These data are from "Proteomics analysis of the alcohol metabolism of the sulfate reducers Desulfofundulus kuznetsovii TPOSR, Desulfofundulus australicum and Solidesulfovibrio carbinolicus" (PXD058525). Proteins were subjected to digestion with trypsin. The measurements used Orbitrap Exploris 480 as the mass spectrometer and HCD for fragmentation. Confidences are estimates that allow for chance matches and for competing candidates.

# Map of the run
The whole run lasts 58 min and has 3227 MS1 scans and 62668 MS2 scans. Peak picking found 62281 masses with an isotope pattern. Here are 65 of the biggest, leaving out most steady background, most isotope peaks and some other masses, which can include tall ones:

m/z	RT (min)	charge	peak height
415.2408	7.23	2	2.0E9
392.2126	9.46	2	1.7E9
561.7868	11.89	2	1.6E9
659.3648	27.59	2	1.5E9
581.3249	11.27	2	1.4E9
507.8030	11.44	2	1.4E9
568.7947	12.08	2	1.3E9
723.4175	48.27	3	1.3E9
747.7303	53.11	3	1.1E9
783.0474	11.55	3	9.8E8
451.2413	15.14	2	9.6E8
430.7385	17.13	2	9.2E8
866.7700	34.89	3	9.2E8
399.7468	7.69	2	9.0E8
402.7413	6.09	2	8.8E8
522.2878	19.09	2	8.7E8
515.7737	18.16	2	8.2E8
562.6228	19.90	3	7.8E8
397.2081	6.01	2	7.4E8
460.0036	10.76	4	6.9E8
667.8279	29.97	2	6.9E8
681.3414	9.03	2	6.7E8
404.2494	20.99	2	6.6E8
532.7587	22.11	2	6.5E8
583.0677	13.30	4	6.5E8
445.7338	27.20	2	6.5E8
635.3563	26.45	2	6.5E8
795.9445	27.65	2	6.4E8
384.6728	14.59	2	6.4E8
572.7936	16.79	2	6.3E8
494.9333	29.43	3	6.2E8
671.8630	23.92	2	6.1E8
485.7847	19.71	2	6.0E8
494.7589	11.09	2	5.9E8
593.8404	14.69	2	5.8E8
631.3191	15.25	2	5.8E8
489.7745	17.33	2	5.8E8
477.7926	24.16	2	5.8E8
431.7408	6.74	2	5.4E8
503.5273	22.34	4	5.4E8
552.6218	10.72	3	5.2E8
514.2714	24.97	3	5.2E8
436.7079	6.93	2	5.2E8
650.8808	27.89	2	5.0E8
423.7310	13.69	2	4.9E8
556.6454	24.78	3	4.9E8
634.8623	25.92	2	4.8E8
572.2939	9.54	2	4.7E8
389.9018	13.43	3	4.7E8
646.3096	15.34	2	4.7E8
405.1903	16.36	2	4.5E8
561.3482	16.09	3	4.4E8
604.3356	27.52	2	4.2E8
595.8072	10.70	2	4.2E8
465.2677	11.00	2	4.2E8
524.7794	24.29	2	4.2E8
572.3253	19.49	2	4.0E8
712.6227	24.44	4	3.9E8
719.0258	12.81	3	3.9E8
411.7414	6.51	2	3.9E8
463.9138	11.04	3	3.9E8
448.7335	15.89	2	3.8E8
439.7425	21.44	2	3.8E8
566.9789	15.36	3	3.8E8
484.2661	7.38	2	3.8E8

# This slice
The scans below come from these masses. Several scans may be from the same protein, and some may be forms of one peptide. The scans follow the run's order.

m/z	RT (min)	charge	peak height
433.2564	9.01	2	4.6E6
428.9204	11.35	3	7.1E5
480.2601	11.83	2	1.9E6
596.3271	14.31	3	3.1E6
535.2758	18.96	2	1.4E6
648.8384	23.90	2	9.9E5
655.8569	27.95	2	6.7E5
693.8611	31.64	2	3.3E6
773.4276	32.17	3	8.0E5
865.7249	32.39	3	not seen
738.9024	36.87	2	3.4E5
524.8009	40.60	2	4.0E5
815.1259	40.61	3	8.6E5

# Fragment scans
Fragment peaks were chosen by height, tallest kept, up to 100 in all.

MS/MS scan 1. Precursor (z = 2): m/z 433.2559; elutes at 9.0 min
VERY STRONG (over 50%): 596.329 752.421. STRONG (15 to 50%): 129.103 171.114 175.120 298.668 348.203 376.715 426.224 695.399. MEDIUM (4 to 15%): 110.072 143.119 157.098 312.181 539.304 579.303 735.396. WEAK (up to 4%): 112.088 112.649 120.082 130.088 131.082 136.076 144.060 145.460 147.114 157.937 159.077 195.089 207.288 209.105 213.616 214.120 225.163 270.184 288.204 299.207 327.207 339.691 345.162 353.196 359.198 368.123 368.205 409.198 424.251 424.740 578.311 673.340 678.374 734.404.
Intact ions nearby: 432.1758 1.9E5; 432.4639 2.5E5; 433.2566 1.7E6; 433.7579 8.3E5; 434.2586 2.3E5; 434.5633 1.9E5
Suggested sequence: IGVGINHR
Confidence: firm
Source protein: Flavin reductase family protein (C3Y92_15265, A0A4P6HMQ8, Solidesulfovibrio carbinolicus)
Fragment ions: [(110.072, "imm(H)"), (112.088, "imm(R-NH3)"), (129.103, "internal GV-CO"), (143.119, "a2"), (157.098, "internal GV"), (171.114, "b2"), (175.120, "y1"), (214.120, "internal GVG"), (270.184, "b3"), (298.668, "y5(2+)"), (299.207, "a4"), (312.181, "y2"), (327.207, "b4"), (339.691, "y6-NH3(2+)"), (348.203, "y6(2+)"), (368.205, "y7-NH3(2+)"), (376.715, "y7(2+)"), (409.198, "y3-NH3"), (424.251, "parent-H2O(2+)"), (424.740, "parent-NH3(2+)"), (426.224, "y3"), (539.304, "y4"), (579.303, "y5-NH3"), (596.329, "y5"), (678.374, "y6-NH3"), (695.399, "y6"), (735.396, "y7-NH3"), (752.421, "y7")]

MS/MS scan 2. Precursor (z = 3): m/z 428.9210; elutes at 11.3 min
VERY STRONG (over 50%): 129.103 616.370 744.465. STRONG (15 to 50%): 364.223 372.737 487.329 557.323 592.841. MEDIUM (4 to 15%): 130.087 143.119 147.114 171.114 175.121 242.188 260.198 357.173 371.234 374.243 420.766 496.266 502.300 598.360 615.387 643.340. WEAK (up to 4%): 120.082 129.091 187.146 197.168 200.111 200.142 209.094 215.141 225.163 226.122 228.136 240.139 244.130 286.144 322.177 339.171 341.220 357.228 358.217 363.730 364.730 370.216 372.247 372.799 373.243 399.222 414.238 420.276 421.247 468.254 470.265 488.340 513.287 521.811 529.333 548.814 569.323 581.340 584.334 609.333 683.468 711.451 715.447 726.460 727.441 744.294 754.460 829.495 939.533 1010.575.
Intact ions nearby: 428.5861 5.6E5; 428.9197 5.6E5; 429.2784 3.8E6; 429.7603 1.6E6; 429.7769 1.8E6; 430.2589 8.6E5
Suggested sequence: unidentified

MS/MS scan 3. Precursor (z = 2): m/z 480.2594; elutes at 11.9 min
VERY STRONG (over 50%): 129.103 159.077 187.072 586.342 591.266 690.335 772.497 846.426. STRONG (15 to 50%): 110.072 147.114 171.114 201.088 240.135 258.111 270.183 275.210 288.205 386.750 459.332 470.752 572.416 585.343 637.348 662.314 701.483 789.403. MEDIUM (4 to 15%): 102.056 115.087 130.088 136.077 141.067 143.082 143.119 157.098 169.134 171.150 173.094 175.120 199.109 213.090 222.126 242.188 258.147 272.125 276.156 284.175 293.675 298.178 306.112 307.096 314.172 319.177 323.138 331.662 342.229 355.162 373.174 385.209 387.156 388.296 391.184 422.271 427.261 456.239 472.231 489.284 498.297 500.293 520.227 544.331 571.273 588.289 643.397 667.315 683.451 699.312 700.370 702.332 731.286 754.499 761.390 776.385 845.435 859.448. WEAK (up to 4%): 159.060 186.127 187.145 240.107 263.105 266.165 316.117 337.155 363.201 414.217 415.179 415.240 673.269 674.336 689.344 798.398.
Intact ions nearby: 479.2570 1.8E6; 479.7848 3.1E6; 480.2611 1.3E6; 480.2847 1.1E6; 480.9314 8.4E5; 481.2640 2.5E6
Suggested sequence: LGVVAEDEK
Confidence: firm
Source protein: Protein TolR (tolR, A0A4P6HMM1, Solidesulfovibrio carbinolicus)
Fragment ions: [(102.056, "imm(E)"), (129.103, "y1-H2O"), (130.088, "y1-NH3"), (143.119, "a2"), (147.114, "y1"), (171.114, "b2"), (242.188, "a3"), (258.147, "y2-H2O"), (270.183, "b3"), (276.156, "y2"), (316.117, "internal AED"), (337.155, "y6-NH3(2+)"), (373.174, "y3-H2O"), (391.184, "y3"), (520.227, "y4"), (591.266, "y5"), (690.335, "y6"), (789.403, "y7"), (846.426, "y8")]

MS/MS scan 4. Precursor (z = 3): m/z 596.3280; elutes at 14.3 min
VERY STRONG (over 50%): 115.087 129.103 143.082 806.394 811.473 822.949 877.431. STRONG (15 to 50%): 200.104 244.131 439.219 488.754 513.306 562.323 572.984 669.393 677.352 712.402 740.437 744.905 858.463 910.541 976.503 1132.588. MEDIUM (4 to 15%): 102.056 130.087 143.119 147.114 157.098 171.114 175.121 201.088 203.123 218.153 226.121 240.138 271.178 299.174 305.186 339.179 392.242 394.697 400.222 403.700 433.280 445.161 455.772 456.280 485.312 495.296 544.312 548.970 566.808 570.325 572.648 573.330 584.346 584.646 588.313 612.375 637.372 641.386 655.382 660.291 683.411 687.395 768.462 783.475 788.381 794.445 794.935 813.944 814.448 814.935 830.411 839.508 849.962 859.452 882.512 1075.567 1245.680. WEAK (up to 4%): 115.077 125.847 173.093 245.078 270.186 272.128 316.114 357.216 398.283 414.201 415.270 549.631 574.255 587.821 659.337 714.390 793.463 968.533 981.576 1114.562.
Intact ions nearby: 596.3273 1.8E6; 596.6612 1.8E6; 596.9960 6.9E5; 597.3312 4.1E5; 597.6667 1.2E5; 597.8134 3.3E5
Suggested sequence: AAGVDKLGVVAEDEKSAK
Confidence: firm
Source protein: Protein TolR (tolR, A0A4P6HMM1, Solidesulfovibrio carbinolicus)
Fragment ions: [(102.056, "imm(E)"), (115.087, "a2"), (129.103, "y1-H2O"), (130.087, "y1-NH3"), (143.082, "b2"), (143.119, "internal LG-CO"), (147.114, "y1"), (157.098, "internal GV"), (171.114, "internal LG"), (173.093, "internal AE-CO"), (200.104, "b3"), (201.088, "internal AE"), (218.153, "y2"), (244.131, "internal DK"), (245.078, "internal ED"), (271.178, "a4"), (272.128, "internal GVD"), (299.174, "b4"), (305.186, "y3"), (316.114, "internal AED"), (339.179, "y6(2+)"), (357.216, "internal DKL"), (394.697, "y7-H2O(2+)"), (400.222, "internal GVDK"), (403.700, "y7(2+)"), (414.201, "b5"), (415.270, "y4-H2O"), (433.280, "y4"), (439.219, "y8(2+)"), (445.161, "internal AEDE"), (455.772, "b10(2+)"), (488.754, "y9(2+)"), (544.312, "y5-H2O"), (548.970, "y16(3+)"), (562.323, "y5"), (572.648, "y17(3+)"), (572.984, "y17(3+) 13C"), (637.372, "b7-H2O"), (655.382, "b7"), (659.337, "y6-H2O"), (677.352, "y6"), (687.395, "y13(2+)"), (712.402, "b8"), (744.905, "y14(2+)"), (783.475, "a9"), (788.381, "y7-H2O"), (793.463, "b9-H2O"), (794.445, "y15(2+)"), (806.394, "y7"), (811.473, "b9"), (813.944, "y16-H2O(2+)"), (814.448, "y16-H2O(2+) 13C"), (822.949, "y16(2+)"), (849.962, "y17-NH3(2+)"), (858.463, "y17(2+)"), (877.431, "y8"), (910.541, "b10"), (976.503, "y9"), (981.576, "b11"), (1075.567, "y10"), (1132.588, "y11"), (1245.680, "y12")]

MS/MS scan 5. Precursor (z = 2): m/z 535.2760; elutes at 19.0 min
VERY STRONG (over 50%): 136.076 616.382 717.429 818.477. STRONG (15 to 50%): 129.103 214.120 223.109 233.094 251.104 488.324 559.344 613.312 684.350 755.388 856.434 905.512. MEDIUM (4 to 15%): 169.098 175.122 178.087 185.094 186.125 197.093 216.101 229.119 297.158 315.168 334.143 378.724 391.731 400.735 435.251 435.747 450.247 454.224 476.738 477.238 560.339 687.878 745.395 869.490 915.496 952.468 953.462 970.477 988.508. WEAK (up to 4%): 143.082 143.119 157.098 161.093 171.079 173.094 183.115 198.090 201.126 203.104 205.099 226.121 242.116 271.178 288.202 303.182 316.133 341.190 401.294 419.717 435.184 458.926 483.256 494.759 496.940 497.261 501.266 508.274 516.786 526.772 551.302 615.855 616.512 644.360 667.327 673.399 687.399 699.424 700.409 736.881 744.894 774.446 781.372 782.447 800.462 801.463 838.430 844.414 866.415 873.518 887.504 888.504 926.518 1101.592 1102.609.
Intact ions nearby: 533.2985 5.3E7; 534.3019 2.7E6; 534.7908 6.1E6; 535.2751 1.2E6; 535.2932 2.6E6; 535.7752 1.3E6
Suggested sequence: VNTAAYFQR
Confidence: firm
Source protein: Uncharacterized protein (C3Y92_06175, A0A4P6HIG4, Solidesulfovibrio carbinolicus)
Fragment ions: [(136.076, "imm(Y)"), (175.122, "y1"), (186.125, "a2"), (197.093, "b2-NH3"), (214.120, "b2"), (297.158, "b3-H2O"), (303.182, "y2"), (315.168, "b3"), (419.717, "y7-H2O(2+)"), (450.247, "y3"), (476.738, "y8-H2O(2+)"), (477.238, "y8-H2O(2+) 13C"), (613.312, "y4"), (667.327, "y5-NH3"), (684.350, "y5"), (755.388, "y6"), (838.430, "y7-H2O"), (856.434, "y7"), (952.468, "y8-H2O"), (970.477, "y8")]
Further peaks fit a co-eluting peptide: YSTTGASLLR [z=2] - b2 251.104, y2 288.202, y4 488.324, y6 616.382, y7 717.429, b8 781.372, y8 818.477, y9 905.512

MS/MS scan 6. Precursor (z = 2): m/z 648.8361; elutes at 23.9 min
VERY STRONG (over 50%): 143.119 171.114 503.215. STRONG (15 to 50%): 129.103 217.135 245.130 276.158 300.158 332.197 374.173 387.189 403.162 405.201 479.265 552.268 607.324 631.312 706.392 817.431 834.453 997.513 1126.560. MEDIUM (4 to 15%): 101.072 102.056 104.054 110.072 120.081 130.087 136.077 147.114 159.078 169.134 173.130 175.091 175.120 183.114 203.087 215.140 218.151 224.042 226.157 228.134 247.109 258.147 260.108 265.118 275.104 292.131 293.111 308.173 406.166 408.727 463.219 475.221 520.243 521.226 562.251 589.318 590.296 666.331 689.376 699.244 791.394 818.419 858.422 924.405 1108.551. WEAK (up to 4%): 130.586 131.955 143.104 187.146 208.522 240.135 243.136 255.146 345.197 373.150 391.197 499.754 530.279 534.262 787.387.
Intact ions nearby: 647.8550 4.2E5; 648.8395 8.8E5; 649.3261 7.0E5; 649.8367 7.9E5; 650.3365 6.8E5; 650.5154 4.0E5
Suggested sequence: GIEYQVQFNAK
Confidence: firm
Source protein: Transcriptional regulator (C3Y92_14745, A0A4P6HMG2, Solidesulfovibrio carbinolicus)
Fragment ions: [(101.072, "imm(Q)"), (102.056, "imm(E)"), (120.081, "imm(F)"), (129.103, "y1-H2O"), (130.087, "y1-NH3"), (136.077, "imm(Y)"), (143.119, "a2"), (147.114, "y1"), (171.114, "b2"), (215.140, "internal IE-CO"), (218.151, "y2"), (228.134, "internal QV"), (243.136, "internal IE"), (292.131, "internal YQ"), (300.158, "b3"), (332.197, "y3"), (463.219, "b4"), (479.265, "y4"), (520.243, "internal EYQV"), (534.262, "internal IEYQ"), (590.296, "y5-NH3"), (607.324, "y5"), (706.392, "y6"), (817.431, "y7-NH3"), (818.419, "b7"), (834.453, "y7"), (997.513, "y8"), (1108.551, "y9-H2O"), (1126.560, "y9")]

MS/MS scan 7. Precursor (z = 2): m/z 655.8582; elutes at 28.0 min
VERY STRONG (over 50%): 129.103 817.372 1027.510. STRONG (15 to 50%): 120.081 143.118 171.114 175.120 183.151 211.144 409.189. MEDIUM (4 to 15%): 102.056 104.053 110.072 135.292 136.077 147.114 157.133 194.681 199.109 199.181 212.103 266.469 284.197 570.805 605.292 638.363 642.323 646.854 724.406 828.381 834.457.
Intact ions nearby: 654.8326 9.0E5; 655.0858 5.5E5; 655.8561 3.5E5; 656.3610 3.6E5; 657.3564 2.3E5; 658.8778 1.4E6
Suggested sequence: GILPIPDTEEAR
Confidence: fair
Source protein: Transglutaminase-like domain-containing protein (C3Y92_09845, A0A4P6I166, Solidesulfovibrio carbinolicus), if the peptide is right
Fragment ions: [(102.056, "imm(E)"), (143.118, "a2"), (171.114, "b2"), (175.120, "y1"), (183.151, "internal LP-CO"), (211.144, "internal LP"), (284.197, "b3"), (409.189, "y7(2+)"), (570.805, "y10(2+)"), (605.292, "y5"), (646.854, "parent-H2O(2+)"), (817.372, "y7"), (1027.510, "y9")]

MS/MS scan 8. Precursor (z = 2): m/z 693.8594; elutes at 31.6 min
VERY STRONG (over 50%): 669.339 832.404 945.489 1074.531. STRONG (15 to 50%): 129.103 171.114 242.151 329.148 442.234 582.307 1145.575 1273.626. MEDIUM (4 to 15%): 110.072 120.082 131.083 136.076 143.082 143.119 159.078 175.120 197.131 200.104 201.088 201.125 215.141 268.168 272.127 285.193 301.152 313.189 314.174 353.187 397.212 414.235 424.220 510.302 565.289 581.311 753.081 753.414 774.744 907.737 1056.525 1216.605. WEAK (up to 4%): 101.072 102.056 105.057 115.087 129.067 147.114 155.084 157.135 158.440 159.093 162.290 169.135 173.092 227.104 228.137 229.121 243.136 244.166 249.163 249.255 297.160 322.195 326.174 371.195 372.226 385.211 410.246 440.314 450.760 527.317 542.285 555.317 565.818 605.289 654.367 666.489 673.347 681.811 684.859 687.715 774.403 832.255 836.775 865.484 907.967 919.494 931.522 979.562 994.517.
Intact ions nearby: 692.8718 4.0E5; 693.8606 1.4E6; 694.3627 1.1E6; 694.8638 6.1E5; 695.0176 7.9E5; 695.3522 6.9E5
Suggested sequence: IGAAELYSPYFR
Confidence: firm
Source protein: Uncharacterized protein (C3Y92_06175, A0A4P6HIG4, Solidesulfovibrio carbinolicus)
Fragment ions: [(101.072, "internal GA-CO"), (102.056, "imm(E)"), (115.087, "internal AA-CO"), (120.082, "imm(F)"), (129.067, "internal GA"), (136.076, "imm(Y)"), (143.082, "internal AA"), (143.119, "a2"), (171.114, "b2"), (173.092, "internal AE-CO"), (175.120, "y1"), (200.104, "internal GAA"), (201.088, "internal AE"), (215.141, "internal EL-CO"), (242.151, "b3"), (243.136, "internal EL"), (272.127, "internal AAE"), (285.193, "a4"), (313.189, "b4"), (314.174, "internal AEL"), (329.148, "internal GAAE"), (385.211, "internal AAEL"), (414.235, "a5"), (424.220, "b5-H2O"), (442.234, "b5"), (555.317, "b6"), (582.307, "y4"), (669.339, "y5"), (684.859, "parent-H2O(2+)"), (832.404, "y6"), (945.489, "y7"), (1056.525, "y8-H2O"), (1074.531, "y8"), (1145.575, "y9"), (1216.605, "y10"), (1273.626, "y11")]

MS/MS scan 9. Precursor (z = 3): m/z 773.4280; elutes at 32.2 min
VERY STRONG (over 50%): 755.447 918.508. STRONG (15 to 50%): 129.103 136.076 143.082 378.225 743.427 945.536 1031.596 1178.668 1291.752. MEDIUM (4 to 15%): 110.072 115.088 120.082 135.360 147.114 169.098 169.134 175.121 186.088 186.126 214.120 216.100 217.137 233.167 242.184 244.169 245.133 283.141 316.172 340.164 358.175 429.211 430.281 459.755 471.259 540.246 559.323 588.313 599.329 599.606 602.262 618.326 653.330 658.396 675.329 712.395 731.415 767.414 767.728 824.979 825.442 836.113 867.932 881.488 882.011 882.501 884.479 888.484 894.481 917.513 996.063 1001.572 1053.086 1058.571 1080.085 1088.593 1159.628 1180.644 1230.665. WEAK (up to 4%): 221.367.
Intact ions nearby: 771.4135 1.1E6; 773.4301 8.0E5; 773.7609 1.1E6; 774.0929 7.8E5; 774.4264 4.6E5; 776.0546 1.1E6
Suggested sequence: AAANTGAIGDGKIFIYPVEGVVR
Confidence: firm
Source protein: Transcriptional regulator (C3Y92_14745, A0A4P6HMG2, Solidesulfovibrio carbinolicus)
Fragment ions: [(115.088, "a2"), (120.082, "imm(F)"), (136.076, "imm(Y)"), (143.082, "b2"), (175.121, "y1"), (186.088, "internal AN"), (186.126, "a3"), (214.120, "b3"), (216.100, "internal NT"), (358.175, "internal AANT"), (378.225, "y7(2+)"), (429.211, "b5"), (430.281, "y4"), (459.755, "y8(2+)"), (540.246, "b7-NH3"), (559.323, "y5"), (653.330, "b8-NH3"), (658.396, "y6"), (755.447, "y7"), (767.414, "parent-H2O(3+)"), (918.508, "y8"), (945.536, "y18(2+)"), (996.063, "y19(2+)"), (1031.596, "y9"), (1053.086, "y20(2+)"), (1080.085, "y21-NH3(2+)"), (1088.593, "y21(2+)"), (1178.668, "y10"), (1291.752, "y11")]

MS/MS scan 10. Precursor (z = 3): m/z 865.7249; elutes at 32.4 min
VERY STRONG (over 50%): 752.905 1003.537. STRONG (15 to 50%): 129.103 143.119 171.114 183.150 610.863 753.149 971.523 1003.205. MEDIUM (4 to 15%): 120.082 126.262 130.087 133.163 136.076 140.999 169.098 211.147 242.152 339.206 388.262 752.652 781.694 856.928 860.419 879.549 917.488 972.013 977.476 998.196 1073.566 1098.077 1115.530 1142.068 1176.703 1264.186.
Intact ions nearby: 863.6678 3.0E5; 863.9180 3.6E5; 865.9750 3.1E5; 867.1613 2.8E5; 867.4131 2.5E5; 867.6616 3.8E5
Suggested sequence: no reliable match

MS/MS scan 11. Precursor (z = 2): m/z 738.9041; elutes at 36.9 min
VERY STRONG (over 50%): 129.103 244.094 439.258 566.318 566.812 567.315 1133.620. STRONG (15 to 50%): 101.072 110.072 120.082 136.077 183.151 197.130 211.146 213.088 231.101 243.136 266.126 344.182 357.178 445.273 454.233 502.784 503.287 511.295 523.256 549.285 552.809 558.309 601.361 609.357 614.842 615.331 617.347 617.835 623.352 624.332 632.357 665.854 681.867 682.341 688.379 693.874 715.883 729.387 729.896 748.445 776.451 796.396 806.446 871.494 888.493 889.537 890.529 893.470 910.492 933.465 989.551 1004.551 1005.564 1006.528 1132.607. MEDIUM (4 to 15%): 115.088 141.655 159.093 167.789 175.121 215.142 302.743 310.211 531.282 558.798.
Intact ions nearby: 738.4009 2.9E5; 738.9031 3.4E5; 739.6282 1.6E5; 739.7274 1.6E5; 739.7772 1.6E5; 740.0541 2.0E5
Suggested sequence: no confident match

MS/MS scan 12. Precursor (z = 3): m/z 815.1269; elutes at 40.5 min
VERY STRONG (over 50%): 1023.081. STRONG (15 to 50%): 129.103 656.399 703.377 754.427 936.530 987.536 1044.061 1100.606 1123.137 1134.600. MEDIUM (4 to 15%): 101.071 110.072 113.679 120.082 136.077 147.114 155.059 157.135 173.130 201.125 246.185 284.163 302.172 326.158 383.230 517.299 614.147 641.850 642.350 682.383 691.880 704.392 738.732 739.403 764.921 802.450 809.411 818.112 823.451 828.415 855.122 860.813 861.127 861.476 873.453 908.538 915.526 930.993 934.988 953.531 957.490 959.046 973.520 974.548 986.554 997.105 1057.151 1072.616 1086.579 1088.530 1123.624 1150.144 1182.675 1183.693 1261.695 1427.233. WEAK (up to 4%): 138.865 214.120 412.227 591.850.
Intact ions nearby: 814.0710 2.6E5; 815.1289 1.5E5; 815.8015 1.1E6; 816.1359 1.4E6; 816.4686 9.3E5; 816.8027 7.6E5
Suggested sequence: VRLDPNQLPPMPVALVGTLAEGR
Confidence: good
Source protein: Flavin reductase family protein (C3Y92_15265, A0A4P6HMQ8, Solidesulfovibrio carbinolicus)
Fragment ions: [(101.071, "imm(Q)"), (120.082, "b2-NH3(2+)"), (412.227, "b7(2+)"), (517.299, "b9(2+)"), (591.850, "y12(2+)"), (703.377, "y7"), (754.427, "y15(2+)"), (764.921, "b14(2+)"), (802.450, "y8"), (823.451, "b7"), (908.538, "a8"), (915.526, "y9"), (936.530, "b8"), (986.554, "y10"), (1182.675, "y12"), (1261.695, "b11")]

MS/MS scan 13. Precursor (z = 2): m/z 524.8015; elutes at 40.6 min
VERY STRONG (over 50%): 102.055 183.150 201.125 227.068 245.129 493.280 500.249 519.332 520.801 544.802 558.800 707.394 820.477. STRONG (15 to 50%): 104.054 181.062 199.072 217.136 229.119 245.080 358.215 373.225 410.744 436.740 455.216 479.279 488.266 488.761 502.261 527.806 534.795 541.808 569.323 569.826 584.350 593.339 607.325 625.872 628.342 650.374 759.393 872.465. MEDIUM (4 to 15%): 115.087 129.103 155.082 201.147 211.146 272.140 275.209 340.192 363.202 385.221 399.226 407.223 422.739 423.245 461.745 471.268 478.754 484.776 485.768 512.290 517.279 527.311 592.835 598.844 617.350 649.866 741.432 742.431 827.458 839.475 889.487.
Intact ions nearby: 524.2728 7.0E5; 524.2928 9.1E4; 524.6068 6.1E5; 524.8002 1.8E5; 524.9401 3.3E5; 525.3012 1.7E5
Suggested sequence: unknown

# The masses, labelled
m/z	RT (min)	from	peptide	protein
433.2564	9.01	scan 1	IGVGINHR	Flavin reductase family protein (A0A4P6HMQ8)
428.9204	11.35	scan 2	not assigned	-
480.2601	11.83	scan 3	LGVVAEDEK	tolR
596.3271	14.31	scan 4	AAGVDKLGVVAEDEKSAK	tolR
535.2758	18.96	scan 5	VNTAAYFQR	Uncharacterized protein (A0A4P6HIG4)
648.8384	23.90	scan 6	GIEYQVQFNAK	Transcriptional regulator (A0A4P6HMG2)
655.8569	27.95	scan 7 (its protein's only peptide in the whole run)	GILPIPDTEEAR (uncertain)	Transglutaminase-like domain-containing protein (A0A4P6I166), if the peptide is right (rests on one peptide)
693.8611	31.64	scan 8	IGAAELYSPYFR	Uncharacterized protein (A0A4P6HIG4)
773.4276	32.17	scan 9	AAANTGAIGDGKIFIYPVEGVVR	Transcriptional regulator (A0A4P6HMG2)
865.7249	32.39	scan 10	not assigned	-
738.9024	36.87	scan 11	not assigned	-
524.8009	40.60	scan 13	not assigned	-
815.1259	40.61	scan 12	VRLDPNQLPPMPVALVGTLAEGR	Flavin reductase family protein (A0A4P6HMQ8)

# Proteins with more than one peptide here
- Scans 1 and 12: 2 peptides of Flavin reductase family protein (C3Y92_15265, A0A4P6HMQ8, Solidesulfovibrio carbinolicus). These scans cover residues 4-26 and 45-52 of its 190 residues.
- Scans 3 and 4: 2 peptides of Protein TolR (tolR, A0A4P6HMM1, Solidesulfovibrio carbinolicus). These scans cover residues 121-138 of its 151 residues.
- Scans 5 and 8: 2 peptides of Uncharacterized protein (C3Y92_06175, A0A4P6HIG4, Solidesulfovibrio carbinolicus). These scans cover residues 102-113 and 158-166 of its 209 residues.
- Scans 6 and 9: 2 peptides of Transcriptional regulator (C3Y92_14745, A0A4P6HMG2, Solidesulfovibrio carbinolicus). These scans cover residues 48-58 and 79-101 of its 112 residues.